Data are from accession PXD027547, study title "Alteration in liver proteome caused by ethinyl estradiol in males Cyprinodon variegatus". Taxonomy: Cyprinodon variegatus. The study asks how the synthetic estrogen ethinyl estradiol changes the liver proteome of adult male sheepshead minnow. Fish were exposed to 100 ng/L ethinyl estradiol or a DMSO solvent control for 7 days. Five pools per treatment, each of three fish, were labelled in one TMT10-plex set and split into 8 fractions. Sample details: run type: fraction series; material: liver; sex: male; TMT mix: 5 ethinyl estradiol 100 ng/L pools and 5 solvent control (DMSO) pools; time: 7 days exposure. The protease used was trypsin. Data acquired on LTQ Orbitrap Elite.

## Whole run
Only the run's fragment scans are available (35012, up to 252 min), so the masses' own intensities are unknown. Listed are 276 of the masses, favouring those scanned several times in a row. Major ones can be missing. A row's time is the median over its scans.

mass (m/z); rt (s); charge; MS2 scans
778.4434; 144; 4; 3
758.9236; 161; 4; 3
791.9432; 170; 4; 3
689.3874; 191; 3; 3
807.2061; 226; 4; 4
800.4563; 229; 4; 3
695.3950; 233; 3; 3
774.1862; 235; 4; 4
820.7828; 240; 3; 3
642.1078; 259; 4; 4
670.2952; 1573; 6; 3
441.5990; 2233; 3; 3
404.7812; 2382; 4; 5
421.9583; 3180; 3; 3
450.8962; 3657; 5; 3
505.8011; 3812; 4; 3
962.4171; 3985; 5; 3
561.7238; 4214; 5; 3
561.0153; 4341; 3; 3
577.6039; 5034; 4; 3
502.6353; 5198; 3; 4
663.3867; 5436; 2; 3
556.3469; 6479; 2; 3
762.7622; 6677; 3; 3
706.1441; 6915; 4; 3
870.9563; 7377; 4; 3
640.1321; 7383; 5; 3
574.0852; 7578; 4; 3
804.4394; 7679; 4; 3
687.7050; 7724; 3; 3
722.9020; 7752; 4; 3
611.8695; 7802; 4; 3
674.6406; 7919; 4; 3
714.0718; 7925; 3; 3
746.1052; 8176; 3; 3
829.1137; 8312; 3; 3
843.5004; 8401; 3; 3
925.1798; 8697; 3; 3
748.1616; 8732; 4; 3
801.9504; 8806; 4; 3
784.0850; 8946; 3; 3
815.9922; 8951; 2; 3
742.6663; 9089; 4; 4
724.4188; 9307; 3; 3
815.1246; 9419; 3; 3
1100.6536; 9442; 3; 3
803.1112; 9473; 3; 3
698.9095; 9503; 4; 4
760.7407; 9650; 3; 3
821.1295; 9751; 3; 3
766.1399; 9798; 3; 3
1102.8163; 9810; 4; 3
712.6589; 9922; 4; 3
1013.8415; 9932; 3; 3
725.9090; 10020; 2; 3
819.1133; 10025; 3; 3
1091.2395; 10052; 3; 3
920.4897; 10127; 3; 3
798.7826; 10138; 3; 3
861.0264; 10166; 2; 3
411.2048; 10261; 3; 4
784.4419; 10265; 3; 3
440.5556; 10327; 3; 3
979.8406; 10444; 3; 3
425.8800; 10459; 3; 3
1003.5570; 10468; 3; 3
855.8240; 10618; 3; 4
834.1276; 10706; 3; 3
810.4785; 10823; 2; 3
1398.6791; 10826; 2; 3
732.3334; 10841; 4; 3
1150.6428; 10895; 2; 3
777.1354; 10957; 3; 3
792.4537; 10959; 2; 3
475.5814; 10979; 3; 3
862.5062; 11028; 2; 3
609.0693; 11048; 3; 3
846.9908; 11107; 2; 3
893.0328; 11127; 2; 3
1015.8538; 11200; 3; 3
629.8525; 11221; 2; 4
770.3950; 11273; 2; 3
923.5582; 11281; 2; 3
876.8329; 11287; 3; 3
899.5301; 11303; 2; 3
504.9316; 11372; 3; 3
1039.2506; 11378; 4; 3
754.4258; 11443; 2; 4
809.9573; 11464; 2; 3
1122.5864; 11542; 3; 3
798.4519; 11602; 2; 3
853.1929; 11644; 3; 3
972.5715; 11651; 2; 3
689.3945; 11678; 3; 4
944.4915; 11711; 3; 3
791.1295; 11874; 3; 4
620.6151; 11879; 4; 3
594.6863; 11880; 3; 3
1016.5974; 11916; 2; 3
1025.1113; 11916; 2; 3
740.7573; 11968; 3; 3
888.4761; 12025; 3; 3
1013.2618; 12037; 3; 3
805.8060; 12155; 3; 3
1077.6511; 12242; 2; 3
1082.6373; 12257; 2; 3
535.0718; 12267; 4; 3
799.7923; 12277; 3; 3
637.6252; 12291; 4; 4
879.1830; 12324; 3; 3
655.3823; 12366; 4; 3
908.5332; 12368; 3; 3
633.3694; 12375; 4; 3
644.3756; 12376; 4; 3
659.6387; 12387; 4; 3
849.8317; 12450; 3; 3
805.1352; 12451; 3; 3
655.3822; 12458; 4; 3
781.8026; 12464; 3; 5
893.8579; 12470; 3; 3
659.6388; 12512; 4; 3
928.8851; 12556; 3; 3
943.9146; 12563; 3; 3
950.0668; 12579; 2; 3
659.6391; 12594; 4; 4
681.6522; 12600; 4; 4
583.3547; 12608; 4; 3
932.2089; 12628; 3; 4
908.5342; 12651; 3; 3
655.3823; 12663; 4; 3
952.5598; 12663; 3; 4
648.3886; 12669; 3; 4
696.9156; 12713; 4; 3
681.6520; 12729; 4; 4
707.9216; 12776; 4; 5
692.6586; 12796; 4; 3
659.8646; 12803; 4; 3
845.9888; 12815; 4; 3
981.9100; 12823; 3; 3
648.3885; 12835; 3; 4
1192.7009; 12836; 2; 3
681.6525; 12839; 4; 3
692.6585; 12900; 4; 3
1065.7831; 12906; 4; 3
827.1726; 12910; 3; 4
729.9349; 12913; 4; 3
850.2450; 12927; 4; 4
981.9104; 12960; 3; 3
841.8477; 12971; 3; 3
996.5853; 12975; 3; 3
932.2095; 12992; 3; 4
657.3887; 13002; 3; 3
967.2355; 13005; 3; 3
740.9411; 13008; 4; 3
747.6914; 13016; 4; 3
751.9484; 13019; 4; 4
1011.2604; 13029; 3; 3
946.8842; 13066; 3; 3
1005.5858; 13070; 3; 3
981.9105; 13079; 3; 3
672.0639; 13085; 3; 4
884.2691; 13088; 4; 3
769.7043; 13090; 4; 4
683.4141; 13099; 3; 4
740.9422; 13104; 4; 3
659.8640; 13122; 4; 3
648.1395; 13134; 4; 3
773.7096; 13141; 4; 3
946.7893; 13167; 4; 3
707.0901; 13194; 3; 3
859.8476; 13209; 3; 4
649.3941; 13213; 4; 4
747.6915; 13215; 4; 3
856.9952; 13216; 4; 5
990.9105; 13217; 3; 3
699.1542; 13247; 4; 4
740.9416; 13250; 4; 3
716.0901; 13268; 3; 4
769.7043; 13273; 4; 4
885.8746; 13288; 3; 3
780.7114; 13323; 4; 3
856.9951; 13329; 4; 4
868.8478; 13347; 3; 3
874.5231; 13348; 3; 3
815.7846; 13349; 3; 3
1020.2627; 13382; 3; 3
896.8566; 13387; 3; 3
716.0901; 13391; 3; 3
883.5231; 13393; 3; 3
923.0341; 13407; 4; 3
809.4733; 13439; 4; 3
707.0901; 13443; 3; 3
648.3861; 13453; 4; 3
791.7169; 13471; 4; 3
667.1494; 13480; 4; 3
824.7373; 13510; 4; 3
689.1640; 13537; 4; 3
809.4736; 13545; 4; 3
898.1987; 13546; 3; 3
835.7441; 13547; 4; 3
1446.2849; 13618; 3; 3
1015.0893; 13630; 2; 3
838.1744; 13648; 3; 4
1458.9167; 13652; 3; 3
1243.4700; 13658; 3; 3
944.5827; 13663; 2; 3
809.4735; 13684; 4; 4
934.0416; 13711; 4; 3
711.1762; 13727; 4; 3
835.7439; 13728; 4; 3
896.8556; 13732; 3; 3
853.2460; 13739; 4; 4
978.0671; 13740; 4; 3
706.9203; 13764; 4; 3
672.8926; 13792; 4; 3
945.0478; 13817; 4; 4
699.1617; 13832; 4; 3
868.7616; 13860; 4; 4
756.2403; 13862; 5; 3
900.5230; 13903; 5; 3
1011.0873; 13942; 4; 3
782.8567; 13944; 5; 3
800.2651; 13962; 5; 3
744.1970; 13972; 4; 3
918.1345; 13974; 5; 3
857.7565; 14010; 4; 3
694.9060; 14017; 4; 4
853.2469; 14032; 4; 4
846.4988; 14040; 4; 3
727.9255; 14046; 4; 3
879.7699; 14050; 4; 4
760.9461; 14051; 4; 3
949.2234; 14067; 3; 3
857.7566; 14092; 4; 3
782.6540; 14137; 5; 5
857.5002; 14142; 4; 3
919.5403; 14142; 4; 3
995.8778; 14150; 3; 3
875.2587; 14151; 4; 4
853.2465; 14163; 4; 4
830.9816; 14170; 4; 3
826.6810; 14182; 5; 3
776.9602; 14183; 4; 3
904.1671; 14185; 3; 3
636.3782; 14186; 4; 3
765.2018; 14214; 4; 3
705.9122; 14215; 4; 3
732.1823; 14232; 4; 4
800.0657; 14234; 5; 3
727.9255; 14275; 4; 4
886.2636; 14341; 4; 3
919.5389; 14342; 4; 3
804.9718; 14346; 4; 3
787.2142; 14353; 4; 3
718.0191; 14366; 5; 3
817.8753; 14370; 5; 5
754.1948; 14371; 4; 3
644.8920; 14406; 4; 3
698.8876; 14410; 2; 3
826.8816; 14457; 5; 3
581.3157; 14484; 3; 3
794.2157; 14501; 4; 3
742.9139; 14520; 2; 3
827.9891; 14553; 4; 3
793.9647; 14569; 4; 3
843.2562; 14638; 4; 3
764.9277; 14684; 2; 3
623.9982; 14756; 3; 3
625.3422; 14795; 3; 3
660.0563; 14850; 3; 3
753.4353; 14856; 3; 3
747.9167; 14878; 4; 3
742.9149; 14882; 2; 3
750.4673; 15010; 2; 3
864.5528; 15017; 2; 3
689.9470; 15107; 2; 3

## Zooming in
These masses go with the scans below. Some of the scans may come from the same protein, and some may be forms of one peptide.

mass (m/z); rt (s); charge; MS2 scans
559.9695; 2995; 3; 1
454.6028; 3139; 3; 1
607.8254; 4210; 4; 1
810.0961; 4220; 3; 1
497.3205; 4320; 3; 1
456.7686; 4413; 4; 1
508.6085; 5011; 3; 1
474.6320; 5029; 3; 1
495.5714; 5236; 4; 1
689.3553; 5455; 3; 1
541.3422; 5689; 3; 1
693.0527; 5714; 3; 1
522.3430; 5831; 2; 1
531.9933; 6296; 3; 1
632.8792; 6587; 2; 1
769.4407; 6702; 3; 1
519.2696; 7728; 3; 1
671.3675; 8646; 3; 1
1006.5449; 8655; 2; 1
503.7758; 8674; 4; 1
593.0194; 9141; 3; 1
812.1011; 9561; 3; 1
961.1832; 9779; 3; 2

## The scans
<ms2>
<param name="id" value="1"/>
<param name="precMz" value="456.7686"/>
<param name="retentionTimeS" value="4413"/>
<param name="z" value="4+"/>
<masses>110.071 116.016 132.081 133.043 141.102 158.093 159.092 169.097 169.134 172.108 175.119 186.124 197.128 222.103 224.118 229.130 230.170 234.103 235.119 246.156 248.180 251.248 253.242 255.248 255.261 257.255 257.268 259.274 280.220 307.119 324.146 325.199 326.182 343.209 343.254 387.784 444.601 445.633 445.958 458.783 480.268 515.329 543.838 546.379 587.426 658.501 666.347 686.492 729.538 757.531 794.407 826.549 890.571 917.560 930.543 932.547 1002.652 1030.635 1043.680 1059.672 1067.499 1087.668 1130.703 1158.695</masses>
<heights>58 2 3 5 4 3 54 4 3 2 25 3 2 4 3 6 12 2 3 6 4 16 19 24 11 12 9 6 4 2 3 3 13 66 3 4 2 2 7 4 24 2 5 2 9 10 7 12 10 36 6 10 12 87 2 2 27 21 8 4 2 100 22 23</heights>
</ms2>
Proposed peptide: (tmt)-K(tmt)VAC(cam)IGAWHPAR
Confidence in the match: 0.99
From: Large ribosomal subunit protein uL3 (A0A3Q2GKK8)
Peaks accounted for: 175.12 y1 +R, 246.16 y2 +A, 343.21 y3 +P, 172.11 y3^2, 480.27 y4 +H, 666.35 y5 +W, 794.41 y7 +GA, 587.43 b1 +(tmt)-K(tmt), 686.49 b2 +V, 757.53 b3 +A, 917.56 b4 +C(cam), 1030.64 b5 +I, 1087.67 b6 +G, 1158.70 b7 +A, 158.09 y1-NH3, 229.13 y2-NH3, 325.20 y3-H2O, 326.18 y3-NH3, 658.50 a2, 729.54 a3, 1002.65 a5, 1059.67 a6, 1130.70 a7, 141.10 int. PA-CO, 169.10 int. PA, 235.12 int. HP, 324.15 int. WH, 110.07 imm H, 133.04 imm C(cam), 159.09 imm W, 230.17 cleaved tag

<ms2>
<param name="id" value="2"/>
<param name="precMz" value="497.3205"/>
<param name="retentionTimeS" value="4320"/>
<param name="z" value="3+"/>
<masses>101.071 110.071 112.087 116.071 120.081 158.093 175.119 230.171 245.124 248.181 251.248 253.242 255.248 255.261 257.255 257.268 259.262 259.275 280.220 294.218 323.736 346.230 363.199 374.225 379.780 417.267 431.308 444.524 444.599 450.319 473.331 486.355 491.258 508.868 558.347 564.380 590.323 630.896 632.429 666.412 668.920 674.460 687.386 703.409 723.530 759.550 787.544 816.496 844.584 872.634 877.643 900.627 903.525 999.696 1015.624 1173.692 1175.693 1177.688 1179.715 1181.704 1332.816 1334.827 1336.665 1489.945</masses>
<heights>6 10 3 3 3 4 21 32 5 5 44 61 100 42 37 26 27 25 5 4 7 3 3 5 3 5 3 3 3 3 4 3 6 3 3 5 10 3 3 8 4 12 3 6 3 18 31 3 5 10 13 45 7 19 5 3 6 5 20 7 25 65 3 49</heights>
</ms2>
Proposed peptide: (tmt)-K(tmt)SLLVQTSR
Confidence in the match: 0.99
From: Large ribosomal subunit protein uL3 (A0A3Q2GKK8)
Peaks accounted for: 175.12 y1 +R, 363.20 y3 +TS, 491.26 y4 +Q, 590.32 y5 +V, 703.41 y6 +L, 816.50 y7 +L, 903.53 y8 +S, 294.22 b1^2 +(tmt)-K(tmt), 674.46 b2 +S, 787.54 b3 +L, 900.63 b4 +L, 999.70 b5 +V, 564.38 b6^2 +Q, 158.09 y1-NH3, 245.12 y2-NH3, 759.55 a3, 872.63 a4, 1489.95 parent, 101.07 imm Q, 112.09 imm R-NH3, 230.17 cleaved tag

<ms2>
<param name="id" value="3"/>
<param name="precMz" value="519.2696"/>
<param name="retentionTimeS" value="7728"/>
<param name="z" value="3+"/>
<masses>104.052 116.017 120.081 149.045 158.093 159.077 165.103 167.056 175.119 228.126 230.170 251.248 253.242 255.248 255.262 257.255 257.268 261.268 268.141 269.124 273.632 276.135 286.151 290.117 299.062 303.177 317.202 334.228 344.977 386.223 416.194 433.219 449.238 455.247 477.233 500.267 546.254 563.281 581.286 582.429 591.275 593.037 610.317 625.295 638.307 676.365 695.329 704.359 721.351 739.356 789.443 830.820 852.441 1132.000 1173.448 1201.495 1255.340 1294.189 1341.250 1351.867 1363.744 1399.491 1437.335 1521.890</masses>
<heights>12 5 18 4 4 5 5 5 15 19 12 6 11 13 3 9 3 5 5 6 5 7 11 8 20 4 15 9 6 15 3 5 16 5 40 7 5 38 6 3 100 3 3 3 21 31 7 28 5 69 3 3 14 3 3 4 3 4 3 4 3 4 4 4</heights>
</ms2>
Proposed peptide: (tmt)-SC(cam)NLITGMFQR
Confidence in the match: 0.99
From: Eukaryotic translation elongation factor 1 gamma (A0A3Q2GQB4)
Peaks accounted for: 175.12 y1 +R, 303.18 y2 +Q, 581.29 y4 +MF, 638.31 y5 +G, 739.36 y6 +T, 852.44 y7 +I, 317.20 b1 +(tmt)-S, 477.23 b2 +C(cam), 591.28 b3 +N, 704.36 b4 +L, 158.09 y1-NH3, 286.15 y2-NH3, 433.22 y3-NH3, 721.35 y6-H2O, 449.24 a2, 563.28 a3, 676.37 a4, 159.08 int. TG, 276.14 int. FQ, 290.12 int. TGM, 104.05 imm M, 120.08 imm F, 230.17 cleaved tag

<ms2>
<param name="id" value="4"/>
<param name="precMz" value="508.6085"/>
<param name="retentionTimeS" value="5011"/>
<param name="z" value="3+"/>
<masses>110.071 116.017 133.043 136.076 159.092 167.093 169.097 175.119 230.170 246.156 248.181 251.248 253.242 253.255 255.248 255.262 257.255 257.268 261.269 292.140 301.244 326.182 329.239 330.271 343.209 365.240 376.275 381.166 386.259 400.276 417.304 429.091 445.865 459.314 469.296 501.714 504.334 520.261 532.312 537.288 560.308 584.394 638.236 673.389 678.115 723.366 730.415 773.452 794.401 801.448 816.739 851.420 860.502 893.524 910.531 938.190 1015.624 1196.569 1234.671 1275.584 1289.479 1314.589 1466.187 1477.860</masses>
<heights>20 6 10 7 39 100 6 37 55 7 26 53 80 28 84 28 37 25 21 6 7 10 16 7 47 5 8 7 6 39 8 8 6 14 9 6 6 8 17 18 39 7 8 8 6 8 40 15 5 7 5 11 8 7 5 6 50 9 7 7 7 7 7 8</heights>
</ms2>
Against scan 1, this peptide measures about 300.24 Da lighter. Recurring here: scan 1's y1, y2 and y3.
Proposed peptide: (tmt)-VAC(cam)IGAWH(cam)PAR
Confidence in the match: 0.90
From: Large ribosomal subunit protein uL3 (A0A3Q2GKK8)
Peaks accounted for: 175.12 y1 +R, 246.16 y2 +A, 343.21 y3 +P, 537.29 y4 +H(cam), 723.37 y5 +W, 794.40 y6 +A, 851.42 y7 +G, 329.24 b1 +(tmt)-V, 400.28 b2 +A, 560.31 b3 +C(cam), 673.39 b4 +I, 730.42 b5 +G, 801.45 b6 +A, 326.18 y3-NH3, 520.26 y4-NH3, 301.24 a1, 532.31 a3, 773.45 a6, 110.07 imm H, 133.04 imm C(cam), 159.09 imm W, 230.17 cleaved tag

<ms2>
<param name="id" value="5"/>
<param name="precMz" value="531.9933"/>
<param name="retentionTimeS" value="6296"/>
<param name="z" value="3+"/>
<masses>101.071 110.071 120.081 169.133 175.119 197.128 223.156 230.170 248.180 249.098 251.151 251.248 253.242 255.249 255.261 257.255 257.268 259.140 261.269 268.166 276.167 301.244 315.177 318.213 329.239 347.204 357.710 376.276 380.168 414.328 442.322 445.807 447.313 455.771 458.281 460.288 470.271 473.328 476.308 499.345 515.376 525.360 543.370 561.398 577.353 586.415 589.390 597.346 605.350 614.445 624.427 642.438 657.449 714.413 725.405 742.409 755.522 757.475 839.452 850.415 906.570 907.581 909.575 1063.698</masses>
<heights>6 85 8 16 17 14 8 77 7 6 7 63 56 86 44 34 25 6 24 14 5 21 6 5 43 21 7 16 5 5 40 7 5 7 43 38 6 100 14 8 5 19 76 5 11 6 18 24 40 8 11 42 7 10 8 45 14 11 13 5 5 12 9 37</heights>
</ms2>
Proposed peptide: (tmt)-VLTVLNQHLATR
Confidence in the match: 0.99
From: Eukaryotic translation elongation factor 1 gamma (A0A3Q2GQB4)
Peaks accounted for: 175.12 y1 +R, 276.17 y2 +T, 347.20 y3 +A, 460.29 y4 +L, 597.35 y5 +H, 725.41 y6 +Q, 839.45 y7 +N, 329.24 b1 +(tmt)-V, 442.32 b2 +L, 543.37 b3 +T, 642.44 b4 +V, 755.52 b5 +L, 259.14 y2-NH3, 525.36 b3-H2O, 624.43 b4-H2O, 301.24 a1, 414.33 a2, 515.38 a3, 614.45 a4, 380.17 int. NQH, 101.07 imm Q, 110.07 imm H, 230.17 cleaved tag

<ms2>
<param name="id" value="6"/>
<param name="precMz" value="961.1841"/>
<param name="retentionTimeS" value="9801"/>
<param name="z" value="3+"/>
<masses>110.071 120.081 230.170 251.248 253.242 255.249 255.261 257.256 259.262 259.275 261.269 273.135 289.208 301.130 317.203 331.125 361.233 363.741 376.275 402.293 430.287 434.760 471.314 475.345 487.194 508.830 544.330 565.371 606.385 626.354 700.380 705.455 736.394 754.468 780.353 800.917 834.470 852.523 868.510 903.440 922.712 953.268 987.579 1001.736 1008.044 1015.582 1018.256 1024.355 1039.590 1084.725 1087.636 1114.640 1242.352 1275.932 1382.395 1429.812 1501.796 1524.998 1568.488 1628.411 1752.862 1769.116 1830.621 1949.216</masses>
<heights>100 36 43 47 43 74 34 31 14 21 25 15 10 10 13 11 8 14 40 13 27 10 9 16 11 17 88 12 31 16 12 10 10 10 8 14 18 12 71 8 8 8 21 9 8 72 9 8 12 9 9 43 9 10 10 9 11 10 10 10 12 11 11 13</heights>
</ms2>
Proposed peptide: (tmt)-SINPLGGFVHYGEVTNDFVMVK(tmt)
Confidence in the match: 0.99
From: Large ribosomal subunit protein uL3 (A0A3Q2GKK8)
Peaks accounted for: 376.28 y1 +K(tmt), 475.35 y2 +V, 606.39 y3 +M, 705.46 y4 +V, 852.52 y5 +F, 317.20 b1 +(tmt)-S, 430.29 b2 +I, 544.33 b3 +N, 754.47 b5 +PL, 868.51 b7 +GG, 1015.58 b8 +F, 1114.64 b9 +V, 626.35 b10^2 +H, 736.39 b12^2 +YG, 800.92 b13^2 +E, 289.21 a1, 402.29 a2, 987.58 a8, 273.14 int. HY-CO, 301.13 int. HY, 331.13 int. TND, 487.19 int. HYGE, 110.07 imm H, 120.08 imm F, 230.17 cleaved tag

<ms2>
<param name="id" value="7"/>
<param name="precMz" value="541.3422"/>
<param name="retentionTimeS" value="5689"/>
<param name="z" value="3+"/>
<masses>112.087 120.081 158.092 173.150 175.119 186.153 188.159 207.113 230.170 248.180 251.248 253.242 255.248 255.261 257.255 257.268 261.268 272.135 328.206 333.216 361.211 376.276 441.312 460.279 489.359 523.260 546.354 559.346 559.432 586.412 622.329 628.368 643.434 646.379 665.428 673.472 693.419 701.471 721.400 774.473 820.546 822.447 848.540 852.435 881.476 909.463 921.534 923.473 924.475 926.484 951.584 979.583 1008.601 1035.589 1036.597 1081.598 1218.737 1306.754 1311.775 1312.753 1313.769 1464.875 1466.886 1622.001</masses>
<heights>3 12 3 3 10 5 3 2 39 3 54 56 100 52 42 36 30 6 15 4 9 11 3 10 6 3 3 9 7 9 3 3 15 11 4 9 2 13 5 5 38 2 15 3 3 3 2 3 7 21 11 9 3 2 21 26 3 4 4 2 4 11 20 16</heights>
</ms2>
Proposed peptide: (tmt)-K(tmt)NFMGPLK(tmt)
Confidence in the match: 0.99
From: Large ribosomal subunit protein uL3 (A0A3Q2GKK8)
Peaks accounted for: 376.28 y1 +K(tmt), 489.36 y2 +L, 586.41 y3 +P, 643.43 y4 +G, 774.47 y5 +M, 921.53 y6 +F, 1035.59 y7 +N, 701.47 b2 +(tmt)-K(tmt)N, 848.54 b3 +F, 979.58 b4 +M, 1036.60 b5 +G, 559.43 a1, 673.47 a2, 820.55 a3, 951.58 a4, 1008.60 a5, 1622.00 parent, 120.08 imm F, 230.17 cleaved tag

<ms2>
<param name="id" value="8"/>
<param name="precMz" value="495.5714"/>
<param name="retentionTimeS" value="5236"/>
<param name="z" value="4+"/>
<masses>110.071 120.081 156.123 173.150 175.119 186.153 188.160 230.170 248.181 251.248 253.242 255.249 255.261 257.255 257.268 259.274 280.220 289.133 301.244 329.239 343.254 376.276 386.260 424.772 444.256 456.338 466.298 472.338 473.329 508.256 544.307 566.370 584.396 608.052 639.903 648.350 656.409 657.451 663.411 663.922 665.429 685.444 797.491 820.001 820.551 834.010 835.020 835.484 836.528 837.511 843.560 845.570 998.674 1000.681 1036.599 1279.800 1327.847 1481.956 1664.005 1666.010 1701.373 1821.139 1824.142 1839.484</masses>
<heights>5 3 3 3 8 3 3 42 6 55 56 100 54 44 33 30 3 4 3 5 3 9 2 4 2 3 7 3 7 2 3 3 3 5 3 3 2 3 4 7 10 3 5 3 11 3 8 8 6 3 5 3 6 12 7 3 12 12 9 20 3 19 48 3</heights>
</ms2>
Compared with scan 7, the neutral mass is about 357.25 Da heavier. Recurring here: scan 7's b5 and y1. Shifted by that mass: that scan's y4 to 1000.68 (y5 here).
Proposed peptide: (tmt)-K(tmt)NFMGPLK(tmt)K(tmt)
Confidence in the match: 0.90
From: Large ribosomal subunit protein uL3 (A0A3Q2GKK8)
Peaks accounted for: 376.28 y1 +K(tmt), 472.34 y4^2 +PLK(tmt), 1000.68 y5 +G, 566.37 y6^2 +M, 639.90 y7^2 +F, 424.77 b3^2 +(tmt)-K(tmt)NF, 1036.60 b5 +MG, 820.55 a3, 120.08 imm F, 230.17 cleaved tag

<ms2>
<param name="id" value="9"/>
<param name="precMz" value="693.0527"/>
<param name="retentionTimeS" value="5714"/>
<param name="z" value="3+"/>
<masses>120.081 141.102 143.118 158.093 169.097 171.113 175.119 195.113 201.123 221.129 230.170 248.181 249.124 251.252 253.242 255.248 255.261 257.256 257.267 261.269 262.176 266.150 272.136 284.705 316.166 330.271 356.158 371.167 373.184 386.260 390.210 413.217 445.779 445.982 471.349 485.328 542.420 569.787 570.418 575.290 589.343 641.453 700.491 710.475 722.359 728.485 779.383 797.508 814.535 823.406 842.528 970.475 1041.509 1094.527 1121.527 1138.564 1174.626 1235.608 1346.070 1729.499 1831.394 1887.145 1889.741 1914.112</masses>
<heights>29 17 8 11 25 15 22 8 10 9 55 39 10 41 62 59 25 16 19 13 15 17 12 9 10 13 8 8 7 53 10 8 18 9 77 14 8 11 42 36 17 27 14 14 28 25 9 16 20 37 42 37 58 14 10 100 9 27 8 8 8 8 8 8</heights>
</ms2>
Proposed peptide: LK(tmt)VASNPPAFTFGQTNR
Confidence in the match: 0.99
From: Eukaryotic translation elongation factor 1 gamma (A0A3Q2GQB4)
Peaks accounted for: 175.12 y1 +R, 390.21 y3 +TN, 575.29 y5 +GQ, 722.36 y6 +F, 823.41 y7 +T, 970.48 y8 +F, 1041.51 y9 +A, 1138.56 y10 +P, 569.79 y10^2, 1235.61 y11 +P, 471.35 b2 +LK(tmt), 570.42 b3 +V, 641.45 b4 +A, 728.49 b5 +S, 842.53 b6 +N, 158.09 y1-NH3, 272.14 y2-NH3, 373.18 y3-NH3, 710.48 b5-H2O, 542.42 a3, 700.49 a5, 814.54 a6, 141.10 int. PA-CO, 143.12 int. VA-CO, 169.10 int. PA, 171.11 int. VA, 195.11 int. PP, 221.13 int. FT-CO, 249.12 int. FT, 266.15 int. PPA, 316.17 int. PAF, 413.22 int. PPAF, 120.08 imm F, 230.17 cleaved tag

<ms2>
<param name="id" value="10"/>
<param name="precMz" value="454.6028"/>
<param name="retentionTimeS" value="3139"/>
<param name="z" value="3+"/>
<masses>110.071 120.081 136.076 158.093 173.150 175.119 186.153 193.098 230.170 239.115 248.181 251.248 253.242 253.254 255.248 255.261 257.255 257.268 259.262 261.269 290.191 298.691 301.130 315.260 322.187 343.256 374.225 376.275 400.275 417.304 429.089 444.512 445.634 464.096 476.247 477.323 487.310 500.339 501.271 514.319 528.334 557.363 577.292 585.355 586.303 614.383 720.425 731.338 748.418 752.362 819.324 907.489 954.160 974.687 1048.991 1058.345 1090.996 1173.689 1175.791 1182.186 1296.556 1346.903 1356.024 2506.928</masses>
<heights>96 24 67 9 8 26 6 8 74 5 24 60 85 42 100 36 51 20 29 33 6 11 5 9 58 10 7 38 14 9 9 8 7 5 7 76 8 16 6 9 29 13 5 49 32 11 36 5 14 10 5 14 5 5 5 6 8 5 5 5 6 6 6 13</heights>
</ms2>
Proposed peptide: (tmt)-IGQGYHTK(tmt)
Confidence in the match: 0.99
From: Large ribosomal subunit protein uL3 (A0A3Q2GKK8)
Peaks accounted for: 376.28 y1 +K(tmt), 477.32 y2 +T, 614.38 y3 +H, 343.26 b1 +(tmt)-I, 400.28 b2 +G, 528.33 b3 +Q, 585.36 b4 +G, 748.42 b5 +Y, 298.69 y3-H2O^2, 501.27 y7-H2O^2, 315.26 a1, 500.34 a3, 557.36 a4, 720.43 a5, 110.07 imm H, 136.08 imm Y, 230.17 cleaved tag

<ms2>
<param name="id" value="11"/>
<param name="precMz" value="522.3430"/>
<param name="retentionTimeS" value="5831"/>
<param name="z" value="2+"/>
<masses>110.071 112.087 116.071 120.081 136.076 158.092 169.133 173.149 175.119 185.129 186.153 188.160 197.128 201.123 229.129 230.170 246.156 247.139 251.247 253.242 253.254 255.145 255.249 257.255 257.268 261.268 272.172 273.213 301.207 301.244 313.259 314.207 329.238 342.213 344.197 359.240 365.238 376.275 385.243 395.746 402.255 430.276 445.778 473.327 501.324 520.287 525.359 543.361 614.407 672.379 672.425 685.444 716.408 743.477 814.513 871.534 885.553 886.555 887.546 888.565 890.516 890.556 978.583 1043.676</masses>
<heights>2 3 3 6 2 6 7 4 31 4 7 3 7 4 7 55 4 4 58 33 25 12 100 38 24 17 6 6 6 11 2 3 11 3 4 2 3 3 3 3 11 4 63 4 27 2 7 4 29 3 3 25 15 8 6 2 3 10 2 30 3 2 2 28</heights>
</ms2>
Proposed peptide: (tmt)-ATVLALAR
Confidence in the match: 0.99
From: Dicarbonyl/L-xylulose reductase (A0A3Q2CP59)
Peaks accounted for: 175.12 y1 +R, 246.16 y2 +A, 359.24 y3 +L, 430.28 y4 +A, 543.36 y5 +L, 743.48 y7 +TV, 301.21 b1 +(tmt)-A, 402.26 b2 +T, 501.32 b3 +V, 614.41 b4 +L, 685.44 b5 +A, 158.09 y1-NH3, 229.13 y2-NH3, 342.21 y3-NH3, 273.21 a1, 473.33 a3, 1043.68 parent, 314.21 int. TVL, 385.24 int. TVLA, 112.09 imm R-NH3, 230.17 cleaved tag
Likely interfering peptide: (tmt)-VPVFTPR (2+, m/z 522.82): 272.17 y2, 520.29 y4, 525.36 b3, 672.43 b4, 716.41 y6

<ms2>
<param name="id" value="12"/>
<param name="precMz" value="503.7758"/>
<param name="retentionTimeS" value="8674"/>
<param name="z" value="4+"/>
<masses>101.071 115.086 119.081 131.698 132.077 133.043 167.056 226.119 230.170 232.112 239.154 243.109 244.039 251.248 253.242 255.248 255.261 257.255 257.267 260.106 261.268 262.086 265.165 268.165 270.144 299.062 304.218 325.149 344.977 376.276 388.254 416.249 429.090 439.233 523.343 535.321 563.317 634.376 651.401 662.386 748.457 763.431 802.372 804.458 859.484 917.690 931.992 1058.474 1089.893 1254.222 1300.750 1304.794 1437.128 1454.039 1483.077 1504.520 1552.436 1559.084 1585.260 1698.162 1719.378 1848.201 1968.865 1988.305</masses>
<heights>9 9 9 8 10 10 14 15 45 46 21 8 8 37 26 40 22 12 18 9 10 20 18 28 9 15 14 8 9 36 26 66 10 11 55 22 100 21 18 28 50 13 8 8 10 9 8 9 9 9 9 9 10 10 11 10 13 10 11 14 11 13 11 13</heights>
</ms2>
Proposed peptide: (tmt)-WFVTC(cam)VNQPQFK(tmt)
Confidence in the match: 0.99
From: Eukaryotic translation elongation factor 1 gamma (A0A3Q2GQB4)
Peaks accounted for: 376.28 y1 +K(tmt), 523.34 y2 +F, 651.40 y3 +Q, 748.46 y4 +P, 416.25 b1 +(tmt)-W, 563.32 b2 +F, 662.39 b3 +V, 763.43 b4 +T, 634.38 y3-NH3, 859.48 y5-NH3, 388.25 a1, 535.32 a2, 101.07 imm Q, 133.04 imm C(cam), 230.17 cleaved tag

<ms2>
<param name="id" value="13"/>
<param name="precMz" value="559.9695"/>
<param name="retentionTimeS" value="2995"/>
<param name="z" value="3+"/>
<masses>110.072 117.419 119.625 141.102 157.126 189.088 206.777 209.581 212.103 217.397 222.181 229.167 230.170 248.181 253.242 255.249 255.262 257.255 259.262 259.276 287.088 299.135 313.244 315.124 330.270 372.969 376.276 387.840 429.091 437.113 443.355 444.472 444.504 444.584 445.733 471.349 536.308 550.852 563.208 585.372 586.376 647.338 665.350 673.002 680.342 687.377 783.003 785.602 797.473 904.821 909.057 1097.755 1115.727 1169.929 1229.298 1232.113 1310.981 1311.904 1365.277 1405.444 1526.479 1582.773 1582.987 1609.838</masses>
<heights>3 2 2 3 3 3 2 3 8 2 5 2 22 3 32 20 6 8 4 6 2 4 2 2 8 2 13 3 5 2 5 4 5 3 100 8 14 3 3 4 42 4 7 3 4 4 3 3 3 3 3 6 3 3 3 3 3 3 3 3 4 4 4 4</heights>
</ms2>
Proposed peptide: K(tmt)LDPNSEEC(cam)K(tmt)
Confidence in the match: 0.85
From: Eukaryotic translation elongation factor 1 gamma (A0A3Q2GQB4)
Peaks accounted for: 376.28 y1 +K(tmt), 536.31 y2 +C(cam), 665.35 y3 +E, 471.35 b2 +K(tmt)L, 586.38 b3 +D, 797.47 b5 +PN, 647.34 y3-H2O, 330.27 a1, 443.36 a2, 299.14 int. PNS, 230.17 cleaved tag

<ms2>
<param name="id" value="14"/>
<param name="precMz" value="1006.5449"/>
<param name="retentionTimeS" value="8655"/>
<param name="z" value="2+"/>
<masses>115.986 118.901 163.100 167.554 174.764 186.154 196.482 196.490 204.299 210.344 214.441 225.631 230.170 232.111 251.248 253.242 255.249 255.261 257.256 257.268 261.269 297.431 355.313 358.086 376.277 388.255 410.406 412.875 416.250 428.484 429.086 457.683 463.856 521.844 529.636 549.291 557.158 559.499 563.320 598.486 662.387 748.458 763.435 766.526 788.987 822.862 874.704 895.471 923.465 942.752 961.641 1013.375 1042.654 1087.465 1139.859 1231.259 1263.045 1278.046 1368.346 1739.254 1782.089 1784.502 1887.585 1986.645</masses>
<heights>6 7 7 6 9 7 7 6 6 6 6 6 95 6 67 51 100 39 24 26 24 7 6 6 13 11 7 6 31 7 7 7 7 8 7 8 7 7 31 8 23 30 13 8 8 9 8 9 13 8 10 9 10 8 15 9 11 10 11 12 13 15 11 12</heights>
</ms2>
Same neutral mass as scan 12, at another charge and at about the same time. Recurring here: scan 12's b1, b2, b3, b4, y1 and y4.
Proposed peptide: (tmt)-WFVTC(cam)VNQPQFK(tmt)
Confidence in the match: 0.99
From: Eukaryotic translation elongation factor 1 gamma (A0A3Q2GQB4)
Peaks accounted for: 376.28 y1 +K(tmt), 748.46 y4 +PQF, 416.25 b1 +(tmt)-W, 563.32 b2 +F, 662.39 b3 +V, 763.44 b4 +T, 923.47 b5 +C(cam), 388.26 a1, 895.47 a5, 230.17 cleaved tag

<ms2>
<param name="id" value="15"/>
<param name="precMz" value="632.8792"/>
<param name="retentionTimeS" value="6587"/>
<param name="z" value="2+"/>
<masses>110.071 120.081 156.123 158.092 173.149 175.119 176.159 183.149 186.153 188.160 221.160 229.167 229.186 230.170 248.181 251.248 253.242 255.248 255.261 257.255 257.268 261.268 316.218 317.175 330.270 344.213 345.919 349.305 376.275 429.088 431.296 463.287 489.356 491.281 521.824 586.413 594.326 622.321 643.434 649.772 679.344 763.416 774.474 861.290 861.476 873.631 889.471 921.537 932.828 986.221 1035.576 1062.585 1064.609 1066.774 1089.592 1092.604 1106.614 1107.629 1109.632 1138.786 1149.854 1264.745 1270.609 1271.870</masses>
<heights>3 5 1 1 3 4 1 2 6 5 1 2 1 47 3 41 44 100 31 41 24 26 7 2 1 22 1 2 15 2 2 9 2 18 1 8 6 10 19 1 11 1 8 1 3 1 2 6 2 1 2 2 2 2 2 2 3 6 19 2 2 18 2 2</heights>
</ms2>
Compared with scan 7, the neutral mass is about 357.26 Da lighter. The peaks in common include scan 7's y1, y2, y3, y4, y5 and y6. Moved by the same mass: scan 7's b2 to 344.21 (b1 here), b3 to 491.28 (b2 here), b4 to 622.32 (b3 here), b5 to 679.34 (b4 here).
Proposed peptide: (tmt)-NFMGPLK(tmt)
Confidence in the match: 0.99
From: Large ribosomal subunit protein uL3 (A0A3Q2GKK8)
Peaks accounted for: 376.28 y1 +K(tmt), 489.36 y2 +L, 586.41 y3 +P, 643.43 y4 +G, 774.47 y5 +M, 921.54 y6 +F, 344.21 b1 +(tmt)-N, 491.28 b2 +F, 622.32 b3 +M, 679.34 b4 +G, 889.47 b6 +PL, 316.22 a1, 463.29 a2, 594.33 a3, 1264.75 parent, 120.08 imm F, 230.17 cleaved tag

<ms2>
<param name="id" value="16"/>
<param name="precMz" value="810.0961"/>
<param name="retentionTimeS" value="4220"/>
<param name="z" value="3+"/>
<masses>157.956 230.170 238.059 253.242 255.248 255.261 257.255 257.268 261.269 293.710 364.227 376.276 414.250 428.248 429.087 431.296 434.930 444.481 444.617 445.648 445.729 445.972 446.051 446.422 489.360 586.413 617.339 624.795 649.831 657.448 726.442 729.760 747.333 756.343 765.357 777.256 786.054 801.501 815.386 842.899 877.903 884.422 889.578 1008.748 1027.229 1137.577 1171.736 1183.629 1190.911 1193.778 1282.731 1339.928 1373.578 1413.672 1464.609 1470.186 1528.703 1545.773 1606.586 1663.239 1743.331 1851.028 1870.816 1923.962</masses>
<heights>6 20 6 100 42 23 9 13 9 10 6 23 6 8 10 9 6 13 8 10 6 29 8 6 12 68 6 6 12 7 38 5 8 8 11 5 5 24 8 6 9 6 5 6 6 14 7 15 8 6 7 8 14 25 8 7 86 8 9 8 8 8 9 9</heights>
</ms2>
Proposed peptide: RK(tmt)PDEVNDDDDVGSAPLK(tmt)
Confidence in the match: 0.99
From: Basigin (A0A3Q2FJP5)
Peaks accounted for: 376.28 y1 +K(tmt), 489.36 y2 +L, 586.41 y3 +P, 293.71 y3^2, 657.45 y4 +A, 801.50 y6 +GS, 726.44 b4, 428.25 b5^2 +E, 1183.63 b8 +VND, 649.83 b9^2 +D, 1413.67 b10 +D, 1528.70 b11 +D, 842.90 b13^2 +VG, 364.23 y5-NH3^2, 756.34 b11-NH3^2, 877.90 b14-NH3^2, 230.17 cleaved tag

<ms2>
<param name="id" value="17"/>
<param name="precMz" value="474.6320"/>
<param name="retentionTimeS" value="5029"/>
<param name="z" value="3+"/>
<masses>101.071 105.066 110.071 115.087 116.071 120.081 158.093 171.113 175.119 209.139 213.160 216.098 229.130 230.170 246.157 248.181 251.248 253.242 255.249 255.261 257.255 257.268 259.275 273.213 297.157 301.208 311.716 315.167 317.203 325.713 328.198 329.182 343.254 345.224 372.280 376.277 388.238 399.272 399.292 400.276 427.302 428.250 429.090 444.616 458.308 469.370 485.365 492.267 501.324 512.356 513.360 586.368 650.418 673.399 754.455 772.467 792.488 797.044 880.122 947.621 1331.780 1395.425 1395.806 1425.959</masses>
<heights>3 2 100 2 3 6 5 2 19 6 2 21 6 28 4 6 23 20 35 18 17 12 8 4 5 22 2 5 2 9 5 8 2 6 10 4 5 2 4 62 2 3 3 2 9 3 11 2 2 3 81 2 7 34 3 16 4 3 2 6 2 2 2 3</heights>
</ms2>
Proposed peptide: (tmt)-AVLHVSQIVAR
Confidence in the match: 0.99
From: Dicarbonyl/L-xylulose reductase (A0A3Q2CP59)
Peaks accounted for: 175.12 y1 +R, 246.16 y2 +A, 345.22 y3 +V, 458.31 y4 +I, 586.37 y5 +Q, 673.40 y6 +S, 772.47 y7 +V, 301.21 b1 +(tmt)-A, 400.28 b2 +V, 513.36 b3 +L, 650.42 b4 +H, 325.71 b4^2, 158.09 y1-NH3, 229.13 y2-NH3, 328.20 y3-NH3, 754.46 y7-H2O, 273.21 a1, 372.28 a2, 485.37 a3, 171.11 int. VA, 213.16 int. VL, 216.10 int. SQ, 297.16 int. VSQ-H2O, 315.17 int. VSQ, 329.18 int. SQI, 428.25 int. VSQI, 101.07 imm Q, 110.07 imm H, 230.17 cleaved tag

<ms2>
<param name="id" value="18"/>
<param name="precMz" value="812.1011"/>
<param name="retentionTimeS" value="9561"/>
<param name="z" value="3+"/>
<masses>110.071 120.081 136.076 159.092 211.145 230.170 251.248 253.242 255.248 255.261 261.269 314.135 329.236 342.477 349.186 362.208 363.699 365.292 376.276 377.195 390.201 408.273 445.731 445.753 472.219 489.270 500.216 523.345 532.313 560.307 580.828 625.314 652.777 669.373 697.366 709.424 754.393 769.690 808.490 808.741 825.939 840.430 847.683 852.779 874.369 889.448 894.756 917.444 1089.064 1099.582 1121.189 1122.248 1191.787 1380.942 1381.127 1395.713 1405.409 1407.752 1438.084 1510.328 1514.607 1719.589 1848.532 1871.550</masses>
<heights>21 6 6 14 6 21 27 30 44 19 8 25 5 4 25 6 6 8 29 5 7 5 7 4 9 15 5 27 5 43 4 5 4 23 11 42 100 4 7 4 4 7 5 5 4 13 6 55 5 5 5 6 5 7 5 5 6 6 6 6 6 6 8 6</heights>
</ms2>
Proposed peptide: (tmt)-C(cam)VAHGYPLPTDWVWFK(tmt)
Confidence in the match: 0.99
From: Basigin (A0A3Q2FJP5)
Peaks accounted for: 376.28 y1 +K(tmt), 523.35 y2 +F, 709.42 y3 +W, 808.49 y4 +V, 390.20 b1 +(tmt)-C(cam), 489.27 b2 +V, 560.31 b3 +A, 697.37 b4 +H, 349.19 b4^2, 754.39 b5 +G, 917.44 b6 +Y, 362.21 a1, 532.31 a3, 669.37 a4, 211.15 int. PL, 314.14 int. PTD, 500.22 int. PTDW, 110.07 imm H, 120.08 imm F, 136.08 imm Y, 159.09 imm W, 230.17 cleaved tag

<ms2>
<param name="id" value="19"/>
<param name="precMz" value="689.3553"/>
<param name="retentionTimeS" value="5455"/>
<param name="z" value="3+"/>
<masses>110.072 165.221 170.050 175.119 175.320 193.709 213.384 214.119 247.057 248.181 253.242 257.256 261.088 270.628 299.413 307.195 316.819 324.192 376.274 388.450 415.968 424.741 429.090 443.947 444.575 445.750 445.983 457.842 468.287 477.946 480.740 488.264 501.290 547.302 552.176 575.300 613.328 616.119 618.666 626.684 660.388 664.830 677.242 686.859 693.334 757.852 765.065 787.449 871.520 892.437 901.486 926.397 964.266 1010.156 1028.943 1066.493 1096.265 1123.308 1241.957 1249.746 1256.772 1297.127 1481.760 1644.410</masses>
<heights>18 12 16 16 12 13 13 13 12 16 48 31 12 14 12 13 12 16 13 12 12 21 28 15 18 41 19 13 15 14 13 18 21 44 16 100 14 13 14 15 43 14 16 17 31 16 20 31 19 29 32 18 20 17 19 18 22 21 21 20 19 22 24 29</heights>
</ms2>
Proposed peptide: (tmt)-GSGGSIVNVSSQASSC(cam)ALR
Confidence in the match: 0.90
From: Dicarbonyl/L-xylulose reductase (A0A3Q2CP59)
Peaks accounted for: 175.12 y1 +R, 693.33 y6, 892.44 y8 +QA, 1066.49 y10 +SS, 488.26 b4, 575.30 b5 +S, 787.45 b7 +IV, 901.49 b8 +N, 547.30 a5

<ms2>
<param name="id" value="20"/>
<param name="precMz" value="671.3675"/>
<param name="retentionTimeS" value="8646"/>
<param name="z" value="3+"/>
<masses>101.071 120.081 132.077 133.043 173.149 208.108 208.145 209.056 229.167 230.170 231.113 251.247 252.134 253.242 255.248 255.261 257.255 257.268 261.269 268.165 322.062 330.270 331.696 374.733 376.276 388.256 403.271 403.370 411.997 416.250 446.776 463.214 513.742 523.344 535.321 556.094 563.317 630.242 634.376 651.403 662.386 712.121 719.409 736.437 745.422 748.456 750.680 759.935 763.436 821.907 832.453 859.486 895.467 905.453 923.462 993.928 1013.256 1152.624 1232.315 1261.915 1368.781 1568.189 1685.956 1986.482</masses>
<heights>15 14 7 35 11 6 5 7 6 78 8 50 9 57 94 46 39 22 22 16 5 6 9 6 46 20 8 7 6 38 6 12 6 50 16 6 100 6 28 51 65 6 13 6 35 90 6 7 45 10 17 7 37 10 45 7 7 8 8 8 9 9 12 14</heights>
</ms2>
The same neutral mass as scan 14, at another charge and at about the same time. Shared peaks include scan 14's b1, b2, b3, b4, b5, y1 and y4.
Proposed peptide: (tmt)-WFVTC(cam)VNQPQFK(tmt)
Confidence in the match: 0.99
From: Eukaryotic translation elongation factor 1 gamma (A0A3Q2GQB4)
Peaks accounted for: 376.28 y1 +K(tmt), 523.34 y2 +F, 651.40 y3 +Q, 748.46 y4 +P, 374.73 y4^2, 416.25 b1 +(tmt)-W, 563.32 b2 +F, 662.39 b3 +V, 763.44 b4 +T, 923.46 b5 +C(cam), 634.38 y3-NH3, 859.49 y5-NH3, 745.42 b4-H2O, 905.45 b5-H2O, 388.26 a1, 535.32 a2, 895.47 a5, 101.07 imm Q, 120.08 imm F, 133.04 imm C(cam), 230.17 cleaved tag

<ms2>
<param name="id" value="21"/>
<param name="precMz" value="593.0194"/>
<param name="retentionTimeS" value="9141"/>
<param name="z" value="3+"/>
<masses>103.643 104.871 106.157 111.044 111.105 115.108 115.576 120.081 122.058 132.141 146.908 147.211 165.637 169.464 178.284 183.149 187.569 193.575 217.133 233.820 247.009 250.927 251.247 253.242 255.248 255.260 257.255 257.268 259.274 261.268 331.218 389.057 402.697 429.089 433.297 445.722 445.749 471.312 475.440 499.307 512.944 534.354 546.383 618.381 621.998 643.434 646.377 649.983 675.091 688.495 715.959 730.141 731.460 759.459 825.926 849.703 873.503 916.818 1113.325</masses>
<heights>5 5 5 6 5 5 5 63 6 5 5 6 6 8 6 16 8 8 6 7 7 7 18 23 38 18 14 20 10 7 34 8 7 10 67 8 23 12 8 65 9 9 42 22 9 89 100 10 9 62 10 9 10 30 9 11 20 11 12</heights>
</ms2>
Proposed peptide: (tmt)-TPAFLNNFPLGK(tmt)
Confidence in the match: 0.99
From: Eukaryotic translation elongation factor 1 gamma (A0A3Q2GQB4)
Peaks accounted for: 433.30 y2 +GK(tmt), 546.38 y3 +L, 643.43 y4 +P, 331.22 b1 +(tmt)-T, 499.31 b3 +PA, 646.38 b4 +F, 759.46 b5 +L, 873.50 b6 +N, 471.31 a3, 618.38 a4, 731.46 a5, 120.08 imm F

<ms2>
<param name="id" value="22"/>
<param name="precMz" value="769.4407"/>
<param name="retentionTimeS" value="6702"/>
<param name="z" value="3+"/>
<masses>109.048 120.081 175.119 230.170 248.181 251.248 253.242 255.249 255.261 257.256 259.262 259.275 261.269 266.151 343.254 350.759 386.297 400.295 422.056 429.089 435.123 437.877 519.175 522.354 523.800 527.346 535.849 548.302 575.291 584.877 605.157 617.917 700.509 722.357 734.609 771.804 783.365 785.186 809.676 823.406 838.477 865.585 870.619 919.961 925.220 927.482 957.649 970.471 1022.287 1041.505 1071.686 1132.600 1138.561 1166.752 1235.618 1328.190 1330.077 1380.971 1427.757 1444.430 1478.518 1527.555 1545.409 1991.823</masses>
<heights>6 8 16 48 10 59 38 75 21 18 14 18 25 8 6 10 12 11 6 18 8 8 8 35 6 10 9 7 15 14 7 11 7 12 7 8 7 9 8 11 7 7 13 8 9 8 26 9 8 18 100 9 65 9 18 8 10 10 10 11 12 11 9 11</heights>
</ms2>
Relative to scan 9, this peptide measures about 229.16 Da heavier. Shared peaks include scan 9's y1, y5, y6, y7, y8, y9, y10 and y11. Shifted by that mass: scan 9's b2 to 700.51, b4 to 870.62, b5 to 957.65, b6 to 1071.69.
Proposed peptide: (tmt)-LK(tmt)VASNPPAFTFGQTNR
Confidence in the match: 0.99
From: Eukaryotic translation elongation factor 1 gamma (A0A3Q2GQB4)
Peaks accounted for: 175.12 y1 +R, 575.29 y5, 722.36 y6 +F, 823.41 y7 +T, 970.47 y8 +F, 1041.51 y9 +A, 1138.56 y10 +P, 1235.62 y11 +P, 343.25 b1 +(tmt)-L, 700.51 b2 +K(tmt), 350.76 b2^2, 400.30 b3^2 +V, 870.62 b4 +A, 957.65 b5 +S, 1071.69 b6 +N, 584.88 b7^2 +P, 527.35 b6-H2O^2, 266.15 int. PPA, 120.08 imm F, 230.17 cleaved tag

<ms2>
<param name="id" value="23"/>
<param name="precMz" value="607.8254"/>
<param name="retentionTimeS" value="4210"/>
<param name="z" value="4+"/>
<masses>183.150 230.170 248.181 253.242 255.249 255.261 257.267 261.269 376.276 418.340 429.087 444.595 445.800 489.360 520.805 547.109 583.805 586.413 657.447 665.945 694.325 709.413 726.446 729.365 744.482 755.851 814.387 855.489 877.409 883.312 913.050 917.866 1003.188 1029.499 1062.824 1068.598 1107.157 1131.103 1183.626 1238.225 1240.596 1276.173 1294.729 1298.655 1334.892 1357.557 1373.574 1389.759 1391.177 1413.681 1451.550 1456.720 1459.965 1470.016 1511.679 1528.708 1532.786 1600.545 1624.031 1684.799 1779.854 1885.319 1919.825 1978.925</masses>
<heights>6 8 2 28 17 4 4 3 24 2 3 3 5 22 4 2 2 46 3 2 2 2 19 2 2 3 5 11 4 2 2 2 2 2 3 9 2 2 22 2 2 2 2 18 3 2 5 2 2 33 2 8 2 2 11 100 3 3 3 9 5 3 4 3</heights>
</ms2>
The same neutral mass as scan 16, at another charge and at about the same time. Shared peaks include scan 16's b4, b8, b10, b11, y1, y2, y3 and y4.
Proposed peptide: RK(tmt)PDEVNDDDDVGSAPLK(tmt)
Confidence in the match: 0.99
From: Basigin (A0A3Q2FJP5)
Peaks accounted for: 376.28 y1 +K(tmt), 489.36 y2 +L, 586.41 y3 +P, 657.45 y4 +A, 744.48 y5 +S, 726.45 b4, 855.49 b5 +E, 1068.60 b7 +VN, 1183.63 b8 +D, 1298.66 b9 +D, 1413.68 b10 +D, 1528.71 b11 +D, 814.39 b12^2 +V, 1684.80 b13 +G, 1456.72 y12-H2O, 709.41 b4-NH3, 583.81 b8-NH3^2, 1511.68 b11-NH3, 755.85 b11-H2O^2, 877.41 b14-H2O^2, 230.17 cleaved tag

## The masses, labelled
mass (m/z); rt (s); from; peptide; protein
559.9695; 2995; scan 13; K(tmt)LDPNSEEC(cam)K(tmt); Eukaryotic translation elongation factor 1 gamma (A0A3Q2GQB4)
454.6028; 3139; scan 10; (tmt)-IGQGYHTK(tmt); Large ribosomal subunit protein uL3 (A0A3Q2GKK8)
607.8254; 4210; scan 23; RK(tmt)PDEVNDDDDVGSAPLK(tmt); Basigin (A0A3Q2FJP5)
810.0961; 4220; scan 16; RK(tmt)PDEVNDDDDVGSAPLK(tmt); Basigin (A0A3Q2FJP5)
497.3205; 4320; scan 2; (tmt)-K(tmt)SLLVQTSR; Large ribosomal subunit protein uL3 (A0A3Q2GKK8)
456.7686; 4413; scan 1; (tmt)-K(tmt)VAC(cam)IGAWHPAR; Large ribosomal subunit protein uL3 (A0A3Q2GKK8)
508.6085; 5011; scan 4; (tmt)-VAC(cam)IGAWH(cam)PAR; Large ribosomal subunit protein uL3 (A0A3Q2GKK8)
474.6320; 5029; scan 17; (tmt)-AVLHVSQIVAR; Dicarbonyl/L-xylulose reductase (A0A3Q2CP59)
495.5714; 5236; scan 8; (tmt)-K(tmt)NFMGPLK(tmt)K(tmt); Large ribosomal subunit protein uL3 (A0A3Q2GKK8)
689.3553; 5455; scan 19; (tmt)-GSGGSIVNVSSQASSC(cam)ALR; Dicarbonyl/L-xylulose reductase (A0A3Q2CP59)
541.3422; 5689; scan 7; (tmt)-K(tmt)NFMGPLK(tmt); Large ribosomal subunit protein uL3 (A0A3Q2GKK8)
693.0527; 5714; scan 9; LK(tmt)VASNPPAFTFGQTNR; Eukaryotic translation elongation factor 1 gamma (A0A3Q2GQB4)
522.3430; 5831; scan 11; (tmt)-ATVLALAR; Dicarbonyl/L-xylulose reductase (A0A3Q2CP59)
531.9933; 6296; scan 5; (tmt)-VLTVLNQHLATR; Eukaryotic translation elongation factor 1 gamma (A0A3Q2GQB4)
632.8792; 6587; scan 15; (tmt)-NFMGPLK(tmt); Large ribosomal subunit protein uL3 (A0A3Q2GKK8)
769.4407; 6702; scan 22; (tmt)-LK(tmt)VASNPPAFTFGQTNR; Eukaryotic translation elongation factor 1 gamma (A0A3Q2GQB4)
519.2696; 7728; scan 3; (tmt)-SC(cam)NLITGMFQR; Eukaryotic translation elongation factor 1 gamma (A0A3Q2GQB4)
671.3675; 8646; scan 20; (tmt)-WFVTC(cam)VNQPQFK(tmt); Eukaryotic translation elongation factor 1 gamma (A0A3Q2GQB4)
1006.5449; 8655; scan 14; (tmt)-WFVTC(cam)VNQPQFK(tmt); Eukaryotic translation elongation factor 1 gamma (A0A3Q2GQB4)
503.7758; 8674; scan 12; (tmt)-WFVTC(cam)VNQPQFK(tmt); Eukaryotic translation elongation factor 1 gamma (A0A3Q2GQB4)
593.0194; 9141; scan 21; (tmt)-TPAFLNNFPLGK(tmt); Eukaryotic translation elongation factor 1 gamma (A0A3Q2GQB4)
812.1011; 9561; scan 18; (tmt)-C(cam)VAHGYPLPTDWVWFK(tmt); Basigin (A0A3Q2FJP5)
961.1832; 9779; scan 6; (tmt)-SINPLGGFVHYGEVTNDFVMVK(tmt); Large ribosomal subunit protein uL3 (A0A3Q2GKK8)

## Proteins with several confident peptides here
- Scans 1, 2, 4, 6, 7, 8, 10 and 15: 8 peptides of Large ribosomal subunit protein uL3 (A0A3Q2GKK8). These scans cover residues 250-261, 287-294, 313-334, 349-357 and 386-394 of its 403 residues.
- Scans 3, 5, 9, 12, 13, 14, 20, 21 and 22: 6 peptides of Eukaryotic translation elongation factor 1 gamma (A0A3Q2GQB4). These scans cover residues 7-35, 116-127, 168-179, 316-326 and 379-388 of its 415 residues.
- Scans 11, 17 and 19: 3 peptides of Dicarbonyl/L-xylulose reductase (A0A3Q2CP59). These scans cover residues 22-29, 110-120 and 126-144 of its 244 residues.
- Scans 16, 18 and 23: 2 peptides of Basigin (A0A3Q2FJP5). These scans cover residues 248-263 and 357-374 of its 392 residues.